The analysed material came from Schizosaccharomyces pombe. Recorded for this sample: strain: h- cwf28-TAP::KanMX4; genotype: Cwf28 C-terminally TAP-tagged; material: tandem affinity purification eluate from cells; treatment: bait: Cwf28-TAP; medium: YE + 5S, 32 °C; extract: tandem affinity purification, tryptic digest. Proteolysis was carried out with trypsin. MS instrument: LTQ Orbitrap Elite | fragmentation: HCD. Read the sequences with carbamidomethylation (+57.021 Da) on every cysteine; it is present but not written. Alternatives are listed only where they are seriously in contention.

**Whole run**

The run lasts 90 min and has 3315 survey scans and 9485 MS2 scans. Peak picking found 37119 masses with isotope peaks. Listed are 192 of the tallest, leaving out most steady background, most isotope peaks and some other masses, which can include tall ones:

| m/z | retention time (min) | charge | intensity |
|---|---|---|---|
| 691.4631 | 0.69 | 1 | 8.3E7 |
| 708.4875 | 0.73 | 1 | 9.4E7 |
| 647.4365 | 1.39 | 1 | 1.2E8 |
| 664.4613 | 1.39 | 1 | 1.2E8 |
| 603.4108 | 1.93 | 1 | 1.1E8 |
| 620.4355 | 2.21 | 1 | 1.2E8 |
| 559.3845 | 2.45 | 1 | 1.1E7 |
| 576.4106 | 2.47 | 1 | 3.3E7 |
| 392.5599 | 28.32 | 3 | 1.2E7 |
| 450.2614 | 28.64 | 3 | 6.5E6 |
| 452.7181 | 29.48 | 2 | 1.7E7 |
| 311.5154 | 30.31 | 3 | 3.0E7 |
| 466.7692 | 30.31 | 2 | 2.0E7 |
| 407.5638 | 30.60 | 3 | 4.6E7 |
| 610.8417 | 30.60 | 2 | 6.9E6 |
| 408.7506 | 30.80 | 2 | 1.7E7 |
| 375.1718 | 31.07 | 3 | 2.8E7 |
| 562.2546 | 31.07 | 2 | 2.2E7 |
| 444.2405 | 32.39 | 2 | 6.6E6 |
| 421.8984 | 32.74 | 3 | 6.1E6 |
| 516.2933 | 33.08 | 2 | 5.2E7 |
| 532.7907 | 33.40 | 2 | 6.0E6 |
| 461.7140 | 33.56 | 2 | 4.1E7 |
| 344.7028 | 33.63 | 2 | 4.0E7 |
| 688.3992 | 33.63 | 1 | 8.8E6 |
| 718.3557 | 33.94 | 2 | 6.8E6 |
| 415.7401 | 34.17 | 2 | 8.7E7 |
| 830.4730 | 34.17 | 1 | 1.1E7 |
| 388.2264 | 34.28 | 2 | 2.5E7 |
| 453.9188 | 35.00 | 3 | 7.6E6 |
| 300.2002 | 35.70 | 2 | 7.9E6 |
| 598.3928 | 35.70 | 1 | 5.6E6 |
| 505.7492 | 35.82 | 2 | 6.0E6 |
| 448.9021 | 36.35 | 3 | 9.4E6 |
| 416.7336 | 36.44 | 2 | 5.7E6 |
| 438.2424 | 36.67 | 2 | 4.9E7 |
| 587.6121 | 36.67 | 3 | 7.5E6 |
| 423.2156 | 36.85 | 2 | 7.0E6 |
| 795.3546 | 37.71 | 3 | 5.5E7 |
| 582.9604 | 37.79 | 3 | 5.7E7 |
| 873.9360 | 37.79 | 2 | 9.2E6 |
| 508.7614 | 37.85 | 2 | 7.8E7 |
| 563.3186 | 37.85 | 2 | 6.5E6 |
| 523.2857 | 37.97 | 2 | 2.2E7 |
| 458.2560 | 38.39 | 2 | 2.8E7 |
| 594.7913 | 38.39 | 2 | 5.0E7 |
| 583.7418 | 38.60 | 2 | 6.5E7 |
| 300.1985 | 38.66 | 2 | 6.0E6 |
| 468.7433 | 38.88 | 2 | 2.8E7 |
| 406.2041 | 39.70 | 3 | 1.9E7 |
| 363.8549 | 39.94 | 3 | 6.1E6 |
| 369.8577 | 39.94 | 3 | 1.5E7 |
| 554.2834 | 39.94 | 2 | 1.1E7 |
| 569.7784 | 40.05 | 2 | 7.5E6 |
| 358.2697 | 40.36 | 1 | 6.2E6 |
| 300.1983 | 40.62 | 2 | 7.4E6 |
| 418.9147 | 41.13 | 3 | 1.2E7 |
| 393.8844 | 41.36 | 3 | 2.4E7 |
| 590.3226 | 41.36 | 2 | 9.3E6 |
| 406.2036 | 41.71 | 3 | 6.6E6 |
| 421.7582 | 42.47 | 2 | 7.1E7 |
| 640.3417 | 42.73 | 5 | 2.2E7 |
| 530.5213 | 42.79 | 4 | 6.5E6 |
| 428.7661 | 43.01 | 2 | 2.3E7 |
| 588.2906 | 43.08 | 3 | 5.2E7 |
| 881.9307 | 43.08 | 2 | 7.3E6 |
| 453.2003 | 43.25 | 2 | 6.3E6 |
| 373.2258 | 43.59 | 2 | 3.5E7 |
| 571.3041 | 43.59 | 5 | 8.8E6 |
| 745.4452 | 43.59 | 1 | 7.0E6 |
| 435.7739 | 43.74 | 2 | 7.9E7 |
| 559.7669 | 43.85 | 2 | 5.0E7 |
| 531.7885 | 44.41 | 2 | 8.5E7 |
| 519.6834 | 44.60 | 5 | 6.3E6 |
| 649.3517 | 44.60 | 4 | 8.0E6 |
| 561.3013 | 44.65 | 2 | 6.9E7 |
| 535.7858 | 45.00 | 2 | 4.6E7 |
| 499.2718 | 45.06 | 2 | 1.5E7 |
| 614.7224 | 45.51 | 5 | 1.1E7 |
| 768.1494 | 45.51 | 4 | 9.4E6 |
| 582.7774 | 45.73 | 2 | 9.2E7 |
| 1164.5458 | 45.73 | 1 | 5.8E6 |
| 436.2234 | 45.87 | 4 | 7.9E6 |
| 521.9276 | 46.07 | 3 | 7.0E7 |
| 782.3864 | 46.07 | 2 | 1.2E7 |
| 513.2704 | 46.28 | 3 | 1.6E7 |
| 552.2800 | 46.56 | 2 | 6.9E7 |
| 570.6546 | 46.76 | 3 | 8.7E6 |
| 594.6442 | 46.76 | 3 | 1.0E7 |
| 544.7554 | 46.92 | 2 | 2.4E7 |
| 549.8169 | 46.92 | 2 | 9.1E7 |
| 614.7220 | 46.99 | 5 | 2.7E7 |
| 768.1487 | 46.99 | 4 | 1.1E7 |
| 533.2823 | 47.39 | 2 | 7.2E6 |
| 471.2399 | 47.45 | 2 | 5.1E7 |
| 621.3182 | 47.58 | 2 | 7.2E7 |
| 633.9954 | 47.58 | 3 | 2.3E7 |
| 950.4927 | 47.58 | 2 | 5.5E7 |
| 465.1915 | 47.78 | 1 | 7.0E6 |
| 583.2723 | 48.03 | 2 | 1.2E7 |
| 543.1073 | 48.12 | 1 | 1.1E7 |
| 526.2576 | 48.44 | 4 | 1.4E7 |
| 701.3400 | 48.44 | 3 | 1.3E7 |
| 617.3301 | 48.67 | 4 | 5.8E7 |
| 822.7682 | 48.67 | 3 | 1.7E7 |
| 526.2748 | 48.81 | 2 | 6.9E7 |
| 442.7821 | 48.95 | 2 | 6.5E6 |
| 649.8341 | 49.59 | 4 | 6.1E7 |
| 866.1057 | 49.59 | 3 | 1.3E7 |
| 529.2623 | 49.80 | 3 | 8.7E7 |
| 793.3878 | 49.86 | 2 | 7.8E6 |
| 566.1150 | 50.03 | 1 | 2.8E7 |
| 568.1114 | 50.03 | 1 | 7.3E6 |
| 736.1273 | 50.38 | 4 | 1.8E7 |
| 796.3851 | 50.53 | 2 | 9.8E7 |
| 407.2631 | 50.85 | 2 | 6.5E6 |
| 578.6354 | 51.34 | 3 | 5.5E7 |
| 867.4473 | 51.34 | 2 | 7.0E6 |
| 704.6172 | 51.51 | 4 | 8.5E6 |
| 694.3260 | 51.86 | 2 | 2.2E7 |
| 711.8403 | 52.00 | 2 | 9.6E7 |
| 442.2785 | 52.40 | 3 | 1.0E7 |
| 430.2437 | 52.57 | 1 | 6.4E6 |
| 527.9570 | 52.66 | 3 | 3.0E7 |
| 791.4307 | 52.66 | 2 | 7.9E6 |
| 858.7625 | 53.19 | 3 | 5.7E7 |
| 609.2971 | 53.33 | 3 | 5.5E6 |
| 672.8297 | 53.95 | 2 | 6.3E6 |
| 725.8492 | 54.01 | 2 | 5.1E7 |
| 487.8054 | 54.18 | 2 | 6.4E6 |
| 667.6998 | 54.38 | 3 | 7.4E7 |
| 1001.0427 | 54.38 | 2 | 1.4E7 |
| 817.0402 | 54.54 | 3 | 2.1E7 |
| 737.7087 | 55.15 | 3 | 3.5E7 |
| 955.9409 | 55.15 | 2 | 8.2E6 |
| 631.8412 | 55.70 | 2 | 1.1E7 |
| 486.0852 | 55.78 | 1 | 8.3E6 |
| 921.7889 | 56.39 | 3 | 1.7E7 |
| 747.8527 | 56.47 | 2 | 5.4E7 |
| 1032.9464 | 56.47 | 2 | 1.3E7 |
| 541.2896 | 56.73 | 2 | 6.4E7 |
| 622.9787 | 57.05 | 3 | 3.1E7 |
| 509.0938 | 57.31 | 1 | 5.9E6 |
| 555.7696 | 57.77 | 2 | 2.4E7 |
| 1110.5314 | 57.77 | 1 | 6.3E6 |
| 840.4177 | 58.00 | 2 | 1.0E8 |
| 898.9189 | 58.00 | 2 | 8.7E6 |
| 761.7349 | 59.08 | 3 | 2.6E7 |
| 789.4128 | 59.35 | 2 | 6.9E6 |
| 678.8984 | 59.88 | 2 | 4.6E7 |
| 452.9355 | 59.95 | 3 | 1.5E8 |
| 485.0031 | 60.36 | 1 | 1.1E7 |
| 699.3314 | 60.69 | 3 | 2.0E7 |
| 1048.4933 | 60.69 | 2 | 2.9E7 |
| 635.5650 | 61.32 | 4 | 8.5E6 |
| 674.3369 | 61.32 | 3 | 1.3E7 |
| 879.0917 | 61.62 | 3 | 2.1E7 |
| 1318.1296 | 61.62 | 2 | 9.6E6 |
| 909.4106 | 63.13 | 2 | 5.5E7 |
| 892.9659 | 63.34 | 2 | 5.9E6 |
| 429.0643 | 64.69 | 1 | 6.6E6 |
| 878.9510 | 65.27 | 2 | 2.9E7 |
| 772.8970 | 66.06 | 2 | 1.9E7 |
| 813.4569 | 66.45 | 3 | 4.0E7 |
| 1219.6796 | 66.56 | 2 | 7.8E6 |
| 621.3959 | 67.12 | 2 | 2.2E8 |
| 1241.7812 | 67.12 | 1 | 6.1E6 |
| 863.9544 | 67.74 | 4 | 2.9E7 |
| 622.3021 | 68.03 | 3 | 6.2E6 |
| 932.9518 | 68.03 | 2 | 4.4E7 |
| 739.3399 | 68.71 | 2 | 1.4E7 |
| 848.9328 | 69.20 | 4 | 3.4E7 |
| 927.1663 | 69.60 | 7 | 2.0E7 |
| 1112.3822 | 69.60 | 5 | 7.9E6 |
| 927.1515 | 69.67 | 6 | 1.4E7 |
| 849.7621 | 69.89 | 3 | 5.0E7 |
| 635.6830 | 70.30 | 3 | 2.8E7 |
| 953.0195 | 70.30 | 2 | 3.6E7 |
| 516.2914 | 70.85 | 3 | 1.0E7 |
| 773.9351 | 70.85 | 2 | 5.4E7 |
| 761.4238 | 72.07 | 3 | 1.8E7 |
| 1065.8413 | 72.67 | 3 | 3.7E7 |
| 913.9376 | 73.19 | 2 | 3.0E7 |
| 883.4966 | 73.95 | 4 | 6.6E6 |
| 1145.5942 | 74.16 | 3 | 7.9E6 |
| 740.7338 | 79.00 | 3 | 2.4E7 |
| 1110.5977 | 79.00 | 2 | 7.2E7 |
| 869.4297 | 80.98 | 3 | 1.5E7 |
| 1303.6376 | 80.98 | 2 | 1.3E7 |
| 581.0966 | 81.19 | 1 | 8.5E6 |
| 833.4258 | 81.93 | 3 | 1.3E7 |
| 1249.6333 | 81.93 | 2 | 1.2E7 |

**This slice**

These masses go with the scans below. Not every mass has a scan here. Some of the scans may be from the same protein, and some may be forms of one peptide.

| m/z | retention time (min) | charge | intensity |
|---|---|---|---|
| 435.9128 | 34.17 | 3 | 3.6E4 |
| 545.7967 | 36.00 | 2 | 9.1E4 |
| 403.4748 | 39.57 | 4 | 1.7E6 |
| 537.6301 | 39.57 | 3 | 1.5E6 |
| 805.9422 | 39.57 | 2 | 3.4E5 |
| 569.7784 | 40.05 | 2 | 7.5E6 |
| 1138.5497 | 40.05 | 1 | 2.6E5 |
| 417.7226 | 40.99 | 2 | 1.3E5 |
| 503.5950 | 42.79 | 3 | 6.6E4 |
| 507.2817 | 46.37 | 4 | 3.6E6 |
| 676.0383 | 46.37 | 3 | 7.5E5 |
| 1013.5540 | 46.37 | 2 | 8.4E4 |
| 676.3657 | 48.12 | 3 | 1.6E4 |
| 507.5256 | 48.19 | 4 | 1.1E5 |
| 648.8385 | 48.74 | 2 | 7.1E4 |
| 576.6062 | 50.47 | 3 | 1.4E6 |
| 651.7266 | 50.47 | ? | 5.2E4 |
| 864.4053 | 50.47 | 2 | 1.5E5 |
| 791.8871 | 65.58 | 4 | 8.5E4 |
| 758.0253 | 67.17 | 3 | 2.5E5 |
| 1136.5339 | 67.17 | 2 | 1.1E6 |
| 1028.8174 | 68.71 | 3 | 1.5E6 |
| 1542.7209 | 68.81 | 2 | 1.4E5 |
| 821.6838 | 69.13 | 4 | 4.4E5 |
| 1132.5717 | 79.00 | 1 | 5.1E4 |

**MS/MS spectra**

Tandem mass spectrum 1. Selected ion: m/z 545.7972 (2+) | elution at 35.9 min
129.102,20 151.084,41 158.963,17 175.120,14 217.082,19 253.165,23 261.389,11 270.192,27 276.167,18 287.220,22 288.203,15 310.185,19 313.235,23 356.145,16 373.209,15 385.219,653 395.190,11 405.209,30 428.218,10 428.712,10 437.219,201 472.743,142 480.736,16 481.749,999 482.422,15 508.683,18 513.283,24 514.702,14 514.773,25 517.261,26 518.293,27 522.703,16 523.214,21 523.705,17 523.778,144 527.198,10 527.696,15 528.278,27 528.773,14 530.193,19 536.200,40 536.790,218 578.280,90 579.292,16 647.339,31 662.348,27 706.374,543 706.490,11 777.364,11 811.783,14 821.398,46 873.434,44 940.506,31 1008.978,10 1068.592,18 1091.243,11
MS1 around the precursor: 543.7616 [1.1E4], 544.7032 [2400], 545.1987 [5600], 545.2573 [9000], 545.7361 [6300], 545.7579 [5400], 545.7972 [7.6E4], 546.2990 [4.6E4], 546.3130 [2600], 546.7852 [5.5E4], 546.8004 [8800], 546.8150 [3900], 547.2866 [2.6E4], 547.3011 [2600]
Suggested sequence: LRDPTLPEK with a sodium ion in place of a proton (+21.982 Da); the site is not settled
Estimated probability: 0.90
Could also be: none in contention
Explained peaks: 129.102 y1-H2O; 253.165 b2-NH3; 270.192 b2; 385.219 b3; 395.190 y3; 472.743 b8²⁺; 480.736 y8-NH3²⁺; 536.790 prec-H2O²⁺; 706.374 y6; 821.398 y7

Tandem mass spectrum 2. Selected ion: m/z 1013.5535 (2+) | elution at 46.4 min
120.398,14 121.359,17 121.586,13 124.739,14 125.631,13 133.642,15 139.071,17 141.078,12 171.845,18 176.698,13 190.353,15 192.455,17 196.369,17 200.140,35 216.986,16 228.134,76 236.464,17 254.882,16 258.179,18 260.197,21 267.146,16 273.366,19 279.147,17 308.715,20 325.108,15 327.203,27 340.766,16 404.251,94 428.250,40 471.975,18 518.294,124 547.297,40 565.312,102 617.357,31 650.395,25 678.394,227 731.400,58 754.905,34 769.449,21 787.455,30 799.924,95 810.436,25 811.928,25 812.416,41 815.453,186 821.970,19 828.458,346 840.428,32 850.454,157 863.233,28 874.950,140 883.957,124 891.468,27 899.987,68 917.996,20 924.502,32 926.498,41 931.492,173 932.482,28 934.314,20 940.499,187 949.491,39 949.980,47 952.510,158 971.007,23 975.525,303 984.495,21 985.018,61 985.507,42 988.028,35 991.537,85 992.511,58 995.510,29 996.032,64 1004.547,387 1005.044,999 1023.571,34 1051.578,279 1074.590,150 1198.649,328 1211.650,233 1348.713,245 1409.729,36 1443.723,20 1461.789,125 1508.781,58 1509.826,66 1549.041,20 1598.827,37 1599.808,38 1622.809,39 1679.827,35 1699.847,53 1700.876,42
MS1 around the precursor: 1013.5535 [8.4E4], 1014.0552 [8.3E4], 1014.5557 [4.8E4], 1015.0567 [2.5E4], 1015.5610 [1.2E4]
Suggested sequence: NLVTHLHHVFPNVNGSIK
Estimated probability: 0.99
Could also be: none in contention
Explained peaks: 200.140 a2; 228.134 b2; 260.197 y2; 327.203 b3; 404.251 y4; 428.250 b4; 518.294 y5; 547.297 b5-H2O; 565.312 b5; 617.357 y6; 650.395 a6; 678.394 b6; 731.400 y7; 754.905 b13²⁺; 787.455 a7; 799.924 y14²⁺; 810.436 y8-H2O; 811.928 b14²⁺; 815.453 b7; 828.458 y8; 840.428 b15²⁺; 850.454 y15²⁺; 874.950 b16-H2O²⁺; 883.957 b16²⁺; 891.468 y16-NH3²⁺; 899.987 y16²⁺; 931.492 b17-H2O²⁺; 940.499 b17²⁺; 952.510 b8; 975.525 y9; 1004.547 prec-H2O²⁺; 1005.044 prec-NH3²⁺; 1051.578 b9; 1074.590 y10; 1198.649 b10; 1211.650 y11; 1348.713 y12; 1409.729 b12; 1461.789 y13

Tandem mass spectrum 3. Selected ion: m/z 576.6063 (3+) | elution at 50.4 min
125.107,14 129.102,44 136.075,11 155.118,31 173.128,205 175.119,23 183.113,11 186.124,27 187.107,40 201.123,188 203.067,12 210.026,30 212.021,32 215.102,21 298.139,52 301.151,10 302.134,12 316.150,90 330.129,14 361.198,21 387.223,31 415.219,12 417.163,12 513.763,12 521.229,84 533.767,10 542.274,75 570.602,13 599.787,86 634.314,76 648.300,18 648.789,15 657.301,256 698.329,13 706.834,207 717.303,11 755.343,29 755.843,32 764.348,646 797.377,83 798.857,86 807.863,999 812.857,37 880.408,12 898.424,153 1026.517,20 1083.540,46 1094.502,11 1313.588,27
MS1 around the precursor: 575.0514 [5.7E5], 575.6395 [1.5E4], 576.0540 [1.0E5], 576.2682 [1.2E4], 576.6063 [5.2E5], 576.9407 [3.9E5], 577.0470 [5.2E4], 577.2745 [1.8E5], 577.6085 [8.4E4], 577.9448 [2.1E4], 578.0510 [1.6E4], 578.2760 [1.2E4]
Suggested sequence: LSDVDDGKTYICWR
Estimated probability: 0.99
Could also be: none in contention
Explained peaks: 136.075 immonium Y; 173.128 a2; 175.119 y1; 183.113 b2-H2O; 186.124 int GK; 187.107 int DV-CO; 201.123 b2; 203.067 int SD; 215.102 int DV; 298.139 b3-H2O; 301.151 int DGK; 302.134 int SDV; 316.150 b3; 330.129 int DVD; 361.198 y2; 387.223 a4; 415.219 b4; 417.163 int SDVD; 513.763 y7²⁺; 521.229 y3; 542.274 y8²⁺; 570.602 prec-H2O³⁺; 599.787 y9²⁺; 634.314 y4; 648.300 y10-H2O²⁺; 648.789 y10-NH3²⁺; 657.301 y10²⁺; 706.834 y11²⁺; 755.343 y12-H2O²⁺; 755.843 y12-NH3²⁺; 764.348 y12²⁺; 797.377 y5; 798.857 y13-H2O²⁺; 807.863 y13²⁺; 880.408 y6-H2O; 898.424 y6; 1026.517 y7; 1083.540 y8; 1094.502 b10; 1313.588 y10

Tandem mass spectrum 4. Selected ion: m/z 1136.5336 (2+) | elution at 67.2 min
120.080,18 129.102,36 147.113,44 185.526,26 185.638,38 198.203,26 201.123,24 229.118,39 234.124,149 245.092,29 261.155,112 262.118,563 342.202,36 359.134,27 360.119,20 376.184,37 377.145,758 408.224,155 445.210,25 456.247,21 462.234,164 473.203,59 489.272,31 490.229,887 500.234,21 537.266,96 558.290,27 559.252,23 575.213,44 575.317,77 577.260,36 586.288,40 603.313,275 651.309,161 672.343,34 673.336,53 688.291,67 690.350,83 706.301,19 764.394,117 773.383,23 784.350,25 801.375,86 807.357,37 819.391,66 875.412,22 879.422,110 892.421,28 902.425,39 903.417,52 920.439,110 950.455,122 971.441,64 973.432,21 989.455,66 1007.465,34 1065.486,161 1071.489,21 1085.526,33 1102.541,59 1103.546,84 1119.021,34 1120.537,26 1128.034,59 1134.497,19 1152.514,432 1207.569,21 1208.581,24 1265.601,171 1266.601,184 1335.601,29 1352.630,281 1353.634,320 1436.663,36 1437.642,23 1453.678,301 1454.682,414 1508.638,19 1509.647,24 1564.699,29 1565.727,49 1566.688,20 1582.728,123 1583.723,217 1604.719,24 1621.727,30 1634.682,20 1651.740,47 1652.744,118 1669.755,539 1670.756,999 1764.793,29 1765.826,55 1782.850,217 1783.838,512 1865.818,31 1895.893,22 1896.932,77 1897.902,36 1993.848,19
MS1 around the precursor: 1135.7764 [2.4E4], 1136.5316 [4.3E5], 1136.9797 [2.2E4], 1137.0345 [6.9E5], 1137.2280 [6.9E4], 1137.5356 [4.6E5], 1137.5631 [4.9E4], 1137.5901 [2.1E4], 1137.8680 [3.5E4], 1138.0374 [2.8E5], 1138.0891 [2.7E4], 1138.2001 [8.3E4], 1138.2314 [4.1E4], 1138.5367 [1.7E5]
Suggested sequence: NFDIISETSLSDADLNEFNK
Estimated probability: 0.99
Could also be: none in contention
Explained peaks: 120.080 immonium F; 129.102 y1-H2O; 147.113 y1; 201.123 int IS; 229.118 int DI; 234.124 a2; 245.092 b2-NH3; 261.155 y2; 262.118 b2; 342.202 int DII; 359.134 b3-H2O; 360.119 b3-NH3; 376.184 int FDI; 377.145 b3; 408.224 y3; 462.234 a4; 473.203 b4-NH3; 489.272 int FDII; 490.229 b4; 537.266 y4; 575.317 a5; 586.288 b5-NH3; 603.313 b5; 651.309 y5; 690.350 b6; 764.394 y6; 801.375 b7-H2O; 819.391 b7; 879.422 y7; 902.425 b8-H2O; 903.417 b8-NH3; 920.439 b8; 950.455 y8; 989.455 b9-H2O; 1007.465 b9; 1065.486 y9; 1102.541 b10-H2O; 1134.497 y10-H2O; 1152.514 y10; 1265.601 y11; 1266.601 y11 M+1; 1335.601 y12-NH3; 1352.630 y12; 1353.634 y12 M+1; 1436.663 y13-NH3; 1453.678 y13; 1454.682 y13 M+1; 1564.699 y14-H2O; 1582.728 y14; 1583.723 y14 M+1; 1604.719 b15-NH3; 1651.740 y15-H2O; 1652.744 y15-NH3; 1669.755 y15; 1670.756 y15 M+1; 1765.826 y16-NH3; 1782.850 y16

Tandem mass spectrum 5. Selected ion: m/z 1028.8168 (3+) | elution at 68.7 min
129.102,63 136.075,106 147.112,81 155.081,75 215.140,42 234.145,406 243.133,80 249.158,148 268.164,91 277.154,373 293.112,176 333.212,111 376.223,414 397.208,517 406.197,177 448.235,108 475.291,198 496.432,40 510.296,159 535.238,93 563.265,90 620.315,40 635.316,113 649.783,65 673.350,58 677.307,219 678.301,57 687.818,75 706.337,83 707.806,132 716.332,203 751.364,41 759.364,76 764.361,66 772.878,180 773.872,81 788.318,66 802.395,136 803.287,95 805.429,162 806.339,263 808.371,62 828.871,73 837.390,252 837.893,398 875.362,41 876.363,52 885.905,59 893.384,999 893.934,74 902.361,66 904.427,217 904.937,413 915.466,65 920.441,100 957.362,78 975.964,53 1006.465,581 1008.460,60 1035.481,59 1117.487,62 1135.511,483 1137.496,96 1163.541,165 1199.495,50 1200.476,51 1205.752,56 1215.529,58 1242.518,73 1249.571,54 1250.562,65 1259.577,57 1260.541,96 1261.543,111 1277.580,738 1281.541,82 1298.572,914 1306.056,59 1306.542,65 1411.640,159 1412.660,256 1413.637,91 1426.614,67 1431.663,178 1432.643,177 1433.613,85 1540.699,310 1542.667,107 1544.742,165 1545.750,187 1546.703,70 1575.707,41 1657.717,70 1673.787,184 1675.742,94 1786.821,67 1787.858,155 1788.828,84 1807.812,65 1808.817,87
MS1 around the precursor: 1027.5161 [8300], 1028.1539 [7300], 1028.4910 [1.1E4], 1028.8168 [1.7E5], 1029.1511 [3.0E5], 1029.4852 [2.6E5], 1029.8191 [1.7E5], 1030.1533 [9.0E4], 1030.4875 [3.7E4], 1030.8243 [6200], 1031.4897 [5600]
Suggested sequence: IYVVCGLDNENPGIEIYEISENDDVSK
Estimated probability: 0.99
Could also be: none in contention
Explained peaks: 129.102 y1-H2O; 136.075 immonium Y; 147.112 y1; 155.081 int PG; 215.140 int IE-CO; 234.145 y2; 243.133 int IE; 249.158 a2; 268.164 int PGI; 277.154 b2; 293.112 int YE; 333.212 y3; 376.223 b3; 397.208 int PGIE; 406.197 int EIY; 448.235 y4; 475.291 b4; 535.238 int EIYE; 563.265 y5; 635.316 b5; 649.783 y11²⁺; 673.350 int PGIEIY; 677.307 y6; 706.337 y12²⁺; 805.429 b7; 806.339 y7; 875.362 y8-H2O; 876.363 y8-NH3; 893.384 y8; 904.427 y16²⁺; 920.441 b8; 1006.465 y9; 1117.487 y10-H2O; 1135.511 y10; 1163.541 b10; 1259.577 b11-H2O; 1260.541 b11-NH3; 1261.543 b11-NH3 M+1; 1277.580 b11; 1281.541 y11-NH3; 1298.572 y11; 1411.640 y12; 1413.637 b13-H2O; 1431.663 b13; 1540.699 y13; 1544.742 b14; 1545.750 b14 M+1; 1673.787 b15

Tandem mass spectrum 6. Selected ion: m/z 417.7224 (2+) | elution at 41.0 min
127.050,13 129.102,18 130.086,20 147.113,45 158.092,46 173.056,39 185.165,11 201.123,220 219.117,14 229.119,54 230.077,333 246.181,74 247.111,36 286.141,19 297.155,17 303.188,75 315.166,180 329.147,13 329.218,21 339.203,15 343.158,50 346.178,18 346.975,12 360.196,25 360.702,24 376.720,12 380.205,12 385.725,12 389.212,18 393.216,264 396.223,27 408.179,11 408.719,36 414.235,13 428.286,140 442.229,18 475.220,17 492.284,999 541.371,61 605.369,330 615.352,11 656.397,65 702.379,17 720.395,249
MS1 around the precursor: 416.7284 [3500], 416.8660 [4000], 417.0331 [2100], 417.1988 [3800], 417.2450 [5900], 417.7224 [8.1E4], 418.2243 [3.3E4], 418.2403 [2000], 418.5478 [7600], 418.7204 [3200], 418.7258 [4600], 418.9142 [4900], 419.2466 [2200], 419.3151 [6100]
Suggested sequence: GGDIVM[+15.9949]VK
Estimated probability: 0.99
Could also be: none in contention
Explained peaks: 129.102 y1-H2O; 130.086 y1-NH3; 147.113 y1; 173.056 int GD; 201.123 int DI-CO; 219.117 int VM[+15.9949]-CO; 229.119 int DI; 230.077 b3; 246.181 y2; 247.111 int VM[+15.9949]; 286.141 int GDI; 303.188 y5²⁺; 315.166 a4; 329.218 y3-CH4SO; 343.158 b4; 346.178 int VM[+15.9949]V; 360.196 int IVM[+15.9949]; 360.702 y6²⁺; 380.205 y7-H2O²⁺; 385.725 prec-CH4SO²⁺; 389.212 y7²⁺; 393.216 y3; 408.719 prec-H2O²⁺; 414.235 a5; 428.286 y4-CH4SO; 442.229 b5; 475.220 int DIVM[+15.9949]; 492.284 y4; 541.371 y5-CH4SO; 605.369 y5; 656.397 y6-CH4SO; 702.379 y6-H2O; 720.395 y6

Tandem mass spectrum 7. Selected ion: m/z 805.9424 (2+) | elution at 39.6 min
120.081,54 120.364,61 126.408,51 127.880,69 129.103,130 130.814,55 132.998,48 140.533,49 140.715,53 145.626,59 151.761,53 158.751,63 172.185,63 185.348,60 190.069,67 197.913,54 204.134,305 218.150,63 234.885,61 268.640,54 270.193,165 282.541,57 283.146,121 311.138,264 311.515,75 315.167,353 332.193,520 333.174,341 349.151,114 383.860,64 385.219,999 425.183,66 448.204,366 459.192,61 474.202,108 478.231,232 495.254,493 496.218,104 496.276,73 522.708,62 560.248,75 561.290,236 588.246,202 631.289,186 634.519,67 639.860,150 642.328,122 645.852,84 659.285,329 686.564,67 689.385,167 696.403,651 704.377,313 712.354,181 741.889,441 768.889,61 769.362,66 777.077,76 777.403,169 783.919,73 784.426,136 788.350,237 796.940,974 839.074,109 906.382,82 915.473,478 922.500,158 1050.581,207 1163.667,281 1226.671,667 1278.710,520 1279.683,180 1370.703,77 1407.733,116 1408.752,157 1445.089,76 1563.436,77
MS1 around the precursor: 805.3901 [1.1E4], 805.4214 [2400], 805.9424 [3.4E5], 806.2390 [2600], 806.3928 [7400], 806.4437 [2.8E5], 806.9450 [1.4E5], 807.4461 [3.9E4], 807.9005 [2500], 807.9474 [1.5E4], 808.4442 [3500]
Relative to scan 1, the neutral mass is about 520.29 Da heavier. The peaks in common include scan 1's b2 and b3. Shifted by that mass: that scan's y3 to 915.473 (y8 here), y6 to 1226.671 (y11 here).
Suggested sequence: LRDPTLPEKIDEGK
Estimated probability: 0.99
Could also be: none in contention
Explained peaks: 129.103 y1-H2O; 204.134 y2; 270.193 b2; 315.167 y3-H2O; 333.174 y3; 385.219 b3; 448.204 y4; 561.290 y5; 639.860 b11²⁺; 689.385 y6; 696.403 b6; 704.377 b12²⁺; 712.354 int PEKIDE; 796.940 prec-H2O²⁺; 915.473 y8; 922.500 b8; 1050.581 b9; 1163.667 b10; 1226.671 y11; 1278.710 b11; 1407.733 b12

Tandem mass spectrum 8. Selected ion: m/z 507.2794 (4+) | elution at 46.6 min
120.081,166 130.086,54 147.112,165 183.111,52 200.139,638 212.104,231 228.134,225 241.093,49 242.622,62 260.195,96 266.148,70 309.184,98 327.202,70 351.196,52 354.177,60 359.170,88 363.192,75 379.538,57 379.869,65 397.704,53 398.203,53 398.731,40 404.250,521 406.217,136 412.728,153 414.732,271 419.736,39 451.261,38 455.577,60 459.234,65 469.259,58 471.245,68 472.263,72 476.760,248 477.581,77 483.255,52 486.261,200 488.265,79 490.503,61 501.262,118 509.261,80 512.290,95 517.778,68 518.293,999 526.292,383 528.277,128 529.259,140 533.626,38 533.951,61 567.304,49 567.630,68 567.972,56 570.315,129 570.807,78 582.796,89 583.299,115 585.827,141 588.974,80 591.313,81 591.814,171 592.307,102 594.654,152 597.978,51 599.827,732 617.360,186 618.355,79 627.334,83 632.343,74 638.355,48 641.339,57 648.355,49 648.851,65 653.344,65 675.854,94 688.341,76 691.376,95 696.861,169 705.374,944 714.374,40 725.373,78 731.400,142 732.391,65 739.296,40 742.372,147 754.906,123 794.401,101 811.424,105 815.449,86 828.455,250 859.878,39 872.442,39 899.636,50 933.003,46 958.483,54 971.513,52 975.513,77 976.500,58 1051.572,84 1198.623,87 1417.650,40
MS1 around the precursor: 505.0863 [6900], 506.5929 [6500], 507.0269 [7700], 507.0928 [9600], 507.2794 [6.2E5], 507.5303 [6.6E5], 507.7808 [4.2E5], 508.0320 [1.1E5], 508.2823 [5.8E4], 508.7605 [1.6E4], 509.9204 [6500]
The same neutral mass as scan 2, at another charge and at about the same time. Recurring here: that scan's b9, b13²⁺, y2, y4, y5, y6, y7 and y8.
Suggested sequence: NLVTHLHHVFPNVNGSIK
Estimated probability: 0.99
Could also be: none in contention
Explained peaks: 120.081 immonium F; 130.086 y1-NH3; 147.112 y1; 200.139 a2; 212.104 int PN; 228.134 b2; 260.195 y2; 309.184 y6²⁺; 327.202 b3; 351.196 b9³⁺; 359.170 int FPN; 404.250 y4; 406.217 y8-NH3²⁺; 414.732 y8²⁺; 476.760 b8²⁺; 488.265 y9²⁺; 501.262 y5-NH3; 517.778 b9-NH3²⁺; 518.293 y5; 526.292 b9²⁺; 533.626 y14³⁺; 567.304 y15³⁺; 591.313 b10-NH3²⁺; 599.827 b10²⁺; 617.360 y6; 627.334 b17³⁺; 648.355 b11²⁺; 648.851 b11²⁺ M+1; 696.861 b12-NH3²⁺; 705.374 b12²⁺; 714.374 y7-NH3; 731.400 y7; 754.906 b13²⁺; 811.424 y8-NH3; 815.449 b7; 828.455 y8; 1051.572 b9

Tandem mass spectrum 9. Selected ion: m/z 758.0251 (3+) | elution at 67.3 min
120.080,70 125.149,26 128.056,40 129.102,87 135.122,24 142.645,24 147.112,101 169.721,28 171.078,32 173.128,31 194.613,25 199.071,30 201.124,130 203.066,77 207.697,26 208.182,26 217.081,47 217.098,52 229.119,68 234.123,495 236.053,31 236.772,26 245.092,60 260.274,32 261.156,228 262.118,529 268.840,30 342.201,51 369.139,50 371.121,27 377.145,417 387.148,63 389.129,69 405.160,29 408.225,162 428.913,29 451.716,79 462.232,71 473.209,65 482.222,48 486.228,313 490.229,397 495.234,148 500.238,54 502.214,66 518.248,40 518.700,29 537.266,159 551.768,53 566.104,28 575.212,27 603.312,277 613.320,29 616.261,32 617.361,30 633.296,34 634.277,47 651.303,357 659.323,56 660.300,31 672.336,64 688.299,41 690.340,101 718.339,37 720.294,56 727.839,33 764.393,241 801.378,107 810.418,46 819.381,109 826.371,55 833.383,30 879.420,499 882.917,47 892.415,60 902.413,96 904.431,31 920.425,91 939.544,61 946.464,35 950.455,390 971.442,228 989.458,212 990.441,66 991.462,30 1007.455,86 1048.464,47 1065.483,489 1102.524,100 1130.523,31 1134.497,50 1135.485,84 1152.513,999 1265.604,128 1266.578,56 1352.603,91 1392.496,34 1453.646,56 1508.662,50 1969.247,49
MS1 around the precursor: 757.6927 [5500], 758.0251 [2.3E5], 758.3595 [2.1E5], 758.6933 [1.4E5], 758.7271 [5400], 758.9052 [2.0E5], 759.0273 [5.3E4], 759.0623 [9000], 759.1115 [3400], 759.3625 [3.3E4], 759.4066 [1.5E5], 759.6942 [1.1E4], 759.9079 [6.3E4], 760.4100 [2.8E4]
Same neutral mass as scan 4, in a different charge state and at about the same time. The peaks in common include scan 4's y4, y5, y6, y7, y8, y9, y10 and y11.
Suggested sequence: NFDIISETSLSDADLNEFNK
Estimated probability: 0.99
Could also be: none in contention
Explained peaks: 120.080 immonium F; 129.102 y1-H2O; 147.112 y1; 173.128 int IS-CO; 199.071 int SE-H2O; 201.124 int IS; 203.066 int SD; 217.081 int SE; 229.119 int DI; 234.123 a2; 245.092 b2-NH3; 261.156 y2; 262.118 b2; 342.201 int DII; 377.145 b3; 389.129 int SDAD; 405.160 int SETS; 408.225 y3; 462.232 a4; 490.229 b4; 537.266 y4; 603.312 b5; 633.296 y11²⁺; 634.277 y5-NH3; 651.303 y5; 672.336 b6-H2O; 690.340 b6; 718.339 y13-H2O²⁺; 764.393 y6; 801.378 b7-H2O; 819.381 b7; 826.371 y15-H2O²⁺; 879.420 y7; 882.917 y16-H2O²⁺; 920.425 b8; 950.455 y8; 989.458 b9-H2O; 990.441 b9-NH3; 1007.455 b9; 1048.464 y9-NH3; 1065.483 y9; 1134.497 y10-H2O; 1135.485 y10-NH3; 1152.513 y10; 1265.604 y11; 1508.662 b14

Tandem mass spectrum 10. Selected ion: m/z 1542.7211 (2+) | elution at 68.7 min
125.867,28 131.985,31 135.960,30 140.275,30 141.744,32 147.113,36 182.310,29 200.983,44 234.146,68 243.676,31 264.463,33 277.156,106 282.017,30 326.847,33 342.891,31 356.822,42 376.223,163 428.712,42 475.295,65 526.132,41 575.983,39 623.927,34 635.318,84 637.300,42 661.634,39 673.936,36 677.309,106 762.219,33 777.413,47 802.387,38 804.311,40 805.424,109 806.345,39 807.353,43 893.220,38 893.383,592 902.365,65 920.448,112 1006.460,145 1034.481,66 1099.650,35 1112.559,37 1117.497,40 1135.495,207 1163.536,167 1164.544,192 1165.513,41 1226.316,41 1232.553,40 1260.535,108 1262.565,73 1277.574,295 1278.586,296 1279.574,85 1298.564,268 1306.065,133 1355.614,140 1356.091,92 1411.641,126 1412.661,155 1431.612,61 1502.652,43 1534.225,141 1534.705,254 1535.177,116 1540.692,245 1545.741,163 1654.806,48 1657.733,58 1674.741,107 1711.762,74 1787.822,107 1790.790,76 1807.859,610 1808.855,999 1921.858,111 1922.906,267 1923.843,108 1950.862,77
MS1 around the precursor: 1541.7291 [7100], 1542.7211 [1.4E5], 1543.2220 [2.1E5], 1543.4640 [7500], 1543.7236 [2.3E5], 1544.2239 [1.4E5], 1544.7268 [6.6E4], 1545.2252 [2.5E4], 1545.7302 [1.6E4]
The same neutral mass as scan 5, in a different charge state and at about the same time. Shared peaks include scan 5's y6, y7, y8, y9, y10, y11, y12 and y13.
Suggested sequence: IYVVCGLDNENPGIEIYEISENDDVSK
Estimated probability: 0.99
Could also be: none in contention
Explained peaks: 147.113 y1; 234.146 y2; 277.156 b2; 376.223 b3; 475.295 b4; 635.318 b5; 677.309 y6; 805.424 b7; 806.345 y7; 893.383 y8; 920.448 b8; 1006.460 y9; 1034.481 b9; 1117.497 y10-H2O; 1135.495 y10; 1163.536 b10; 1164.544 b10 M+1; 1260.535 b11-NH3; 1277.574 b11; 1278.586 b11 M+1; 1298.564 y11; 1411.641 y12; 1534.225 prec-NH3²⁺; 1540.692 y13; 1790.790 y16-NH3; 1807.859 y16; 1808.855 y16 M+1; 1921.858 y17

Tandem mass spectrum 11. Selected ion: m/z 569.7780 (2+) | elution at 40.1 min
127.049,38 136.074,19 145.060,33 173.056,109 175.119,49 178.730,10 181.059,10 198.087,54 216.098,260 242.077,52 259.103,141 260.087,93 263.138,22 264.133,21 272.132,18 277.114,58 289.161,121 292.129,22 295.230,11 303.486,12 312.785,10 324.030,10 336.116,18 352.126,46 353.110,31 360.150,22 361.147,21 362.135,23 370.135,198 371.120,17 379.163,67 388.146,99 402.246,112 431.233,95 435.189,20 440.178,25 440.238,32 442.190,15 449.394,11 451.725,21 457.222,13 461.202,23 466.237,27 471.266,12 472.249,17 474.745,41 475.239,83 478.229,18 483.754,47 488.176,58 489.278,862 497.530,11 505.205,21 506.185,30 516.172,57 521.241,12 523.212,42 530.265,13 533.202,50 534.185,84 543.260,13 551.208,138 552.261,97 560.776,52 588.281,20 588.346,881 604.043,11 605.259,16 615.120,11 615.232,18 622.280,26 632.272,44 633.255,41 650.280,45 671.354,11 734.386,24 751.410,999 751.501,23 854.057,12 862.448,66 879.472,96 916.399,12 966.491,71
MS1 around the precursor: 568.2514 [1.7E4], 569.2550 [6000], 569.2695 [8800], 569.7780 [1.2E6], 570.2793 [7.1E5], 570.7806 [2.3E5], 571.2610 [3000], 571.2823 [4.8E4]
Suggested sequence: GDSQYVSINR
Estimated probability: 0.99
Could also be: none in contention
Explained peaks: 136.074 immonium Y; 145.060 a2; 173.056 b2; 175.119 y1; 198.087 int SQ-H2O; 216.098 int SQ; 242.077 b3-H2O; 260.087 b3; 263.138 int YV; 264.133 int QY-CO; 272.132 y2-NH3; 289.161 y2; 292.129 int QY; 360.150 a4; 370.135 b4-H2O; 371.120 b4-NH3; 379.163 int SQY; 388.146 b4; 402.246 y3; 431.233 y7-H2O²⁺; 440.238 y7²⁺; 471.266 y4-H2O; 472.249 y4-NH3; 474.745 y8-H2O²⁺; 475.239 y8-NH3²⁺; 478.229 int SQYV; 483.754 y8²⁺; 489.278 y4; 523.212 a5; 533.202 b5-H2O; 534.185 b5-NH3; 551.208 b5; 560.776 prec-H2O²⁺; 588.346 y5; 622.280 a6; 632.272 b6-H2O; 633.255 b6-NH3; 650.280 b6; 734.386 y6-NH3; 751.410 y6; 862.448 y7-NH3; 879.472 y7; 966.491 y8

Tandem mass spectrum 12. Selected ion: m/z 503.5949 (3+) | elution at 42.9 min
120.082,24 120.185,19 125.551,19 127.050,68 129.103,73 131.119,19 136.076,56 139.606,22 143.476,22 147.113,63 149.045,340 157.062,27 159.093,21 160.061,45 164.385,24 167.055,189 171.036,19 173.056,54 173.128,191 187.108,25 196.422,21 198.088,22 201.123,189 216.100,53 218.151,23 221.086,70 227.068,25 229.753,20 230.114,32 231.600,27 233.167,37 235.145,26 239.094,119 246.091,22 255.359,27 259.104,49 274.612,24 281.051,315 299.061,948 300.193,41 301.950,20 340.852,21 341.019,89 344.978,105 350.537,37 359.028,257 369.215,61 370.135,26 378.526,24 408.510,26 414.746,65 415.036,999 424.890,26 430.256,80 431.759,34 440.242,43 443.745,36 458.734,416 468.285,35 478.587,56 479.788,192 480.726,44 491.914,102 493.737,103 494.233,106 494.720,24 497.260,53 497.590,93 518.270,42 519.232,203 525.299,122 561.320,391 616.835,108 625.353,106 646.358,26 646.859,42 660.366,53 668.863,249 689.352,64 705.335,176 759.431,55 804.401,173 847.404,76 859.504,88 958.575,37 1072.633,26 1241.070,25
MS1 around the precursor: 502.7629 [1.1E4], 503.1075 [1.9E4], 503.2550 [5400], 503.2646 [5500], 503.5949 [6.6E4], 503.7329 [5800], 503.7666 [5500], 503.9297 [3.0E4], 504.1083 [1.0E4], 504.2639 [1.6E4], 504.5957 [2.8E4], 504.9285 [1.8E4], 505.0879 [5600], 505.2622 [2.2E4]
Compared with scan 11, this peptide measures about 370.22 Da heavier. Recurring here: that scan's b2. Moved by the same mass, divided by the ion's charge: scan 11's y4 to 859.504 (y7 here), y5 to 958.575 (y8 here), y7²⁺ to 625.353 (y10²⁺ here), y8²⁺ to 668.863 (y11²⁺ here).
Suggested sequence: GDSQYVSINRLEK
Estimated probability: 0.99
Could also be: none in contention
Explained peaks: 129.103 y1-H2O; 136.076 immonium Y; 147.113 y1; 173.056 b2; 370.135 b4-H2O; 430.256 y7²⁺; 479.788 y8²⁺; 497.590 prec-H2O³⁺; 561.320 y9²⁺; 616.835 y10-NH3²⁺; 625.353 y10²⁺; 668.863 y11²⁺; 859.504 y7; 958.575 y8

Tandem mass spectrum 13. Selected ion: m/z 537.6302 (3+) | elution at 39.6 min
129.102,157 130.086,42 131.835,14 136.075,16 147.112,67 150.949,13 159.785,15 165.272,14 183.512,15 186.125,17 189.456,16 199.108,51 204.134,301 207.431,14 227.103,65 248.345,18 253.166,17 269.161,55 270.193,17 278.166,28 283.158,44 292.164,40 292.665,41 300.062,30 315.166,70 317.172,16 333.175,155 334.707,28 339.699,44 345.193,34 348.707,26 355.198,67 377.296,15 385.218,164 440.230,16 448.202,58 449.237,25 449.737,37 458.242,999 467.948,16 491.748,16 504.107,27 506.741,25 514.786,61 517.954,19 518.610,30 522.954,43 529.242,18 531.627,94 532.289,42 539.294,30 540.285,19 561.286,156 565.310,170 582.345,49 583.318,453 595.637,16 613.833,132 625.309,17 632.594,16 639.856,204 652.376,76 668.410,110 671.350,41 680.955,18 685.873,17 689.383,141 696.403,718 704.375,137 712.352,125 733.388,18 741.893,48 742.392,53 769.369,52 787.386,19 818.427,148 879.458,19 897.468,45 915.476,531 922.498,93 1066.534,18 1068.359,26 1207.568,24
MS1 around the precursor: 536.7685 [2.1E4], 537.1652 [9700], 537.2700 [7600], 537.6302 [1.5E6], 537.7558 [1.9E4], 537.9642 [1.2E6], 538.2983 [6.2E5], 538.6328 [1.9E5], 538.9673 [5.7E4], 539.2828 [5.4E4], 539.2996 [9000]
Same neutral mass as scan 7, in a different charge state and at about the same time. The peaks in common include that scan's b11²⁺, b12²⁺, y2, y3, y4, y5, y6 and y8.
Suggested sequence: LRDPTLPEKIDEGK
Estimated probability: 0.99
Could also be: none in contention
Explained peaks: 129.102 y1-H2O; 130.086 y1-NH3; 147.112 y1; 186.125 y2-H2O; 199.108 int PT; 204.134 y2; 227.103 int PE; 253.166 b2-NH3; 270.193 b2; 283.158 b5-H2O²⁺; 292.164 b5²⁺; 315.166 y3-H2O; 333.175 y3; 339.699 b6-H2O²⁺; 345.193 y6²⁺; 348.707 b6²⁺; 355.198 int PEK; 385.218 b3; 448.202 y4; 449.237 y8-H2O²⁺; 458.242 y8²⁺; 514.786 y9²⁺; 531.627 prec-H2O³⁺; 561.286 y5; 565.310 y10²⁺; 582.345 b10²⁺; 583.318 b5; 613.833 y11²⁺; 639.856 b11²⁺; 668.410 a6; 671.350 y12²⁺; 689.383 y6; 696.403 b6; 704.375 b12²⁺; 712.352 int PEKIDE; 818.427 y7; 897.468 y8-H2O; 915.476 y8; 922.498 b8

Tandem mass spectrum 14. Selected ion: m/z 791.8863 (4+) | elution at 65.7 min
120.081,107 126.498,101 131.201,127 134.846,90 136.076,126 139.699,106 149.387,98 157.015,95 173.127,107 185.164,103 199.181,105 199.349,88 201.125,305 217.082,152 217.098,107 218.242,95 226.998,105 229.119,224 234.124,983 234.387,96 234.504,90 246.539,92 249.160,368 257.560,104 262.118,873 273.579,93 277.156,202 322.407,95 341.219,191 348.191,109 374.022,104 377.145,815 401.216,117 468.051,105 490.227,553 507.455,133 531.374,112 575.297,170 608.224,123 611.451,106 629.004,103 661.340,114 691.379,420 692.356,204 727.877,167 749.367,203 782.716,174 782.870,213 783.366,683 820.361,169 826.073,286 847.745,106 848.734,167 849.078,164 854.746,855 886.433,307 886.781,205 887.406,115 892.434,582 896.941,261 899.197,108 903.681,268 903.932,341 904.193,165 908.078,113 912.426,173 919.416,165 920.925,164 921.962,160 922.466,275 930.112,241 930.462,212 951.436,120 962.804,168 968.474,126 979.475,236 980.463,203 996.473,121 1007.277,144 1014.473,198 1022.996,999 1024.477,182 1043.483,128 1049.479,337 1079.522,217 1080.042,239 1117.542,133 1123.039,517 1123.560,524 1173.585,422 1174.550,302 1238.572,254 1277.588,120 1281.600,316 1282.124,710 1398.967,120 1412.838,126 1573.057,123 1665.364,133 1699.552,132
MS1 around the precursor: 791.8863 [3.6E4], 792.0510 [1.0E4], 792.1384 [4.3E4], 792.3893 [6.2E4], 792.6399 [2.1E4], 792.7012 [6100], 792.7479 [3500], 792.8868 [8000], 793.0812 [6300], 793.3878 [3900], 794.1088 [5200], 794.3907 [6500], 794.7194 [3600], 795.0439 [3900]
Compared with scan 9, the neutral mass is about 892.46 Da heavier. Recurring here: scan 9's b2, b3 and b4. Shifted by that mass, divided by the ion's charge: that scan's y11²⁺ to 1079.522 (y19²⁺ here).
Suggested sequence: NFDIISETSLSDADLNEFNKHISVGWGR
Estimated probability: 0.90
Could also be: none in contention
Explained peaks: 120.081 immonium F; 234.124 a2; 262.118 b2; 377.145 b3; 490.227 b4; 661.340 y6; 782.716 y21³⁺; 854.746 y23³⁺; 886.433 y15²⁺; 892.434 y24³⁺; 921.962 y16²⁺; 922.466 y16²⁺ M+1; 968.474 y26³⁺; 979.475 y17²⁺; 1014.473 y18-NH3²⁺; 1022.996 y18²⁺; 1079.522 y19²⁺; 1123.039 y20²⁺; 1173.585 y21²⁺; 1281.600 y23²⁺

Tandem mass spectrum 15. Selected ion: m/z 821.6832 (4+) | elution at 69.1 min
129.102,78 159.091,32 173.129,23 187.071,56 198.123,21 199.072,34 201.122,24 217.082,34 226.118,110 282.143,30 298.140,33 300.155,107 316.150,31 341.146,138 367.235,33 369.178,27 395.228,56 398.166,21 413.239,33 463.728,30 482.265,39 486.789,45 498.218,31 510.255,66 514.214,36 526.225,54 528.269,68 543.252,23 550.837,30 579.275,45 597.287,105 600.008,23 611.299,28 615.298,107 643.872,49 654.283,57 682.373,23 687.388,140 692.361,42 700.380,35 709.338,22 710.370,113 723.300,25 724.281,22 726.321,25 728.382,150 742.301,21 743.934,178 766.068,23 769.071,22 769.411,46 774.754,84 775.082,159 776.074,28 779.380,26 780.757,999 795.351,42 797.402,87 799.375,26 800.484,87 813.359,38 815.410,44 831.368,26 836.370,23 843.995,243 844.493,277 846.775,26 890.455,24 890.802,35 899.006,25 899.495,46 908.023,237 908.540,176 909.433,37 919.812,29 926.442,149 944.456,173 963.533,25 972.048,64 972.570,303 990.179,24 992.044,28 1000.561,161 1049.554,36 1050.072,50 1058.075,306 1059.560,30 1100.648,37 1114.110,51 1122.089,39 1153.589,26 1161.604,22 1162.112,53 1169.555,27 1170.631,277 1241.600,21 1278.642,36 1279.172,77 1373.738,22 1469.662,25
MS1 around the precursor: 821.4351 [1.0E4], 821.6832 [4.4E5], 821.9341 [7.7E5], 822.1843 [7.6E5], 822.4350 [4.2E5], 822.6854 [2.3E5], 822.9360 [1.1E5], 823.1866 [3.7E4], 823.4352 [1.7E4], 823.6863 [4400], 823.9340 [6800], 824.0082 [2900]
Suggested sequence: EGLLDSISEPQDGQQSLLSWKPSGSVLATIK
Estimated probability: 0.99
Could also be: none in contention
Explained peaks: 129.102 y1-H2O; 159.091 immonium W; 173.129 int SI-CO; 187.071 b2; 198.123 int PQ-CO; 199.072 int SE-H2O; 201.122 int SI; 217.082 int SE; 226.118 int PQ; 282.143 b3-H2O; 298.140 int LDS-H2O; 300.155 b3; 316.150 int LDS; 341.146 int PQD; 395.228 b4-H2O; 398.166 int PQDG; 413.239 b4; 486.789 y10²⁺; 510.255 b5-H2O; 526.225 int PQDGQ; 528.269 b5; 550.837 y11²⁺; 597.287 b6-H2O; 615.298 b6; 643.872 y12²⁺; 654.283 int PQDGQQ; 687.388 y13²⁺; 710.370 b7-H2O; 728.382 b7; 743.934 y14²⁺; 780.757 y22³⁺; 797.402 b8-H2O; 800.484 y15²⁺; 815.410 b8; 843.995 y16²⁺; 844.493 y16²⁺ M+1; 899.006 y17-H2O²⁺; 908.023 y17²⁺; 926.442 b9-H2O; 944.456 b9; 963.533 y18-NH3²⁺; 972.048 y18²⁺; 972.570 y10; 992.044 y19-NH3²⁺; 1000.561 y19²⁺; 1049.554 y20-NH3²⁺; 1058.075 y20²⁺; 1162.112 y22-NH3²⁺; 1169.555 b11; 1170.631 y22²⁺; 1469.662 b14

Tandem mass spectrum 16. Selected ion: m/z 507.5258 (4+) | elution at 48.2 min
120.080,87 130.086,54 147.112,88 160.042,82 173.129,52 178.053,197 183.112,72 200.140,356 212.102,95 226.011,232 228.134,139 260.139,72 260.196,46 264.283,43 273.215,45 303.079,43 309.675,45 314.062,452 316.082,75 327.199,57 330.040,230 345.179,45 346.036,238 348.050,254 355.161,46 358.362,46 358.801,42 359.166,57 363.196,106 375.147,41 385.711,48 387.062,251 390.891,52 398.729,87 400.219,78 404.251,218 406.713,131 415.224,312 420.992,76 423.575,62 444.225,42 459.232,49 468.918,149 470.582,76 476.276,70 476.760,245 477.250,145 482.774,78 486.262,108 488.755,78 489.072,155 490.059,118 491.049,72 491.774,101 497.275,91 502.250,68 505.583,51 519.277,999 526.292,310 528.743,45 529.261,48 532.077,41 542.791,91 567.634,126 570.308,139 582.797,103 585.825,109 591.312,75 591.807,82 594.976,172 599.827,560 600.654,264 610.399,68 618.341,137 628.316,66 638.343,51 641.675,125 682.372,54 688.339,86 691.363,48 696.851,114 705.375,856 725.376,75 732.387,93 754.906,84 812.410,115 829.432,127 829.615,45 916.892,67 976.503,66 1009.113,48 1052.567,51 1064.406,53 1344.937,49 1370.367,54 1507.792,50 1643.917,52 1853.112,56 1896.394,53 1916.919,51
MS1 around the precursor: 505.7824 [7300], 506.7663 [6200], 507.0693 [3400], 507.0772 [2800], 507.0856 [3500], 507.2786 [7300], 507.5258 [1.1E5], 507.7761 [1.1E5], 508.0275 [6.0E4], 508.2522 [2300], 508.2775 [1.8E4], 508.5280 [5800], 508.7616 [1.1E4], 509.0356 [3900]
Relative to scan 2, the neutral mass is about 0.98 Da heavier. The peaks in common include that scan's b2, b3, b13²⁺, y2 and y4. Shifted by that mass, divided by the ion's charge: that scan's b14²⁺ to 812.410, y5 to 519.277, y6 to 618.341, y7 to 732.387, y8 to 829.432.
Suggested sequence: NLVTHLHHVFPNVN[+0.9840]GSIK
Estimated probability: 0.95
Could also be: none in contention
Explained peaks: 120.080 immonium F; 130.086 y1-NH3; 147.112 y1; 200.140 a2; 212.102 int PN; 228.134 b2; 260.139 y5²⁺; 260.196 y2; 309.675 y6²⁺; 327.199 b3; 400.219 b10³⁺; 404.251 y4; 406.713 y8-NH3²⁺; 415.224 y8²⁺; 470.582 b12³⁺; 476.760 b8²⁺; 488.755 y9²⁺; 502.250 y5-NH3; 519.277 y5; 526.292 b9²⁺; 567.634 y15³⁺; 591.312 b10-NH3²⁺; 599.827 b10²⁺; 600.654 y16³⁺; 618.341 y6; 638.343 y17³⁺; 696.851 b12-NH3²⁺; 705.375 b12²⁺; 732.387 y7; 754.906 b13²⁺; 812.410 b14²⁺; 829.432 y8; 976.503 y9

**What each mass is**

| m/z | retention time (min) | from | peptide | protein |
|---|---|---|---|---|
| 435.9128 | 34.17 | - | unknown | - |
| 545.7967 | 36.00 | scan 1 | LRDPTLPEK plus a sodium ion in place of a proton (+21.982 Da), site not determined | elp1 |
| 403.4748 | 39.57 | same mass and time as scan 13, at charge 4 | LRDPTLPEKIDEGK | elp1 |
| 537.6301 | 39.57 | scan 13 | LRDPTLPEKIDEGK | elp1 |
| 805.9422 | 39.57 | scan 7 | LRDPTLPEKIDEGK | elp1 |
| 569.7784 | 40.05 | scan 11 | GDSQYVSINR | elp1 |
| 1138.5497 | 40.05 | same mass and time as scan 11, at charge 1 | GDSQYVSINR | elp1 |
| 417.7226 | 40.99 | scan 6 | GGDIVM[+15.9949]VK | elp1 |
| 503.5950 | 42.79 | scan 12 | GDSQYVSINRLEK | elp1 |
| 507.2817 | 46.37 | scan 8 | NLVTHLHHVFPNVNGSIK | elp1 |
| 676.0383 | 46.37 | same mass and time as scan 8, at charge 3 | NLVTHLHHVFPNVNGSIK | elp1 |
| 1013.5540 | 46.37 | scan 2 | NLVTHLHHVFPNVNGSIK | elp1 |
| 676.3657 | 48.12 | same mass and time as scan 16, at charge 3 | NLVTHLHHVFPNVN[+0.9840]GSIK | elp1 |
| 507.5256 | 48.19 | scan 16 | NLVTHLHHVFPNVN[+0.9840]GSIK | elp1 |
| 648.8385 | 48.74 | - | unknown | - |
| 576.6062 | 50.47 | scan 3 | LSDVDDGKTYICWR | elp1 |
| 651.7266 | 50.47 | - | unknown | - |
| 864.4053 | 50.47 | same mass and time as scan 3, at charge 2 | LSDVDDGKTYICWR | elp1 |
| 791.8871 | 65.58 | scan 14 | NFDIISETSLSDADLNEFNKHISVGWGR | elp1 |
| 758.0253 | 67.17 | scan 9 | NFDIISETSLSDADLNEFNK | elp1 |
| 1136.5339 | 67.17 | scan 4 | NFDIISETSLSDADLNEFNK | elp1 |
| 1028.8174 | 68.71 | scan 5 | IYVVCGLDNENPGIEIYEISENDDVSK | elp1 |
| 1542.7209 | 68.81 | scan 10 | IYVVCGLDNENPGIEIYEISENDDVSK | elp1 |
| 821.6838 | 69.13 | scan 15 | EGLLDSISEPQDGQQSLLSWKPSGSVLATIK | elp1 |
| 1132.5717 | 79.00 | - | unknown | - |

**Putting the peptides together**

- Scans 1, 2, 3, 4, 5, 6, 7, 8, 9, 10, 11, 12, 13, 14, 15 and 16: 11 peptides of Elongator complex protein 1 (elp1, O59704). These scans cover residues 3-20, 31-57, 94-101, 148-175, 189-229 and 241-271 of its 1253 residues.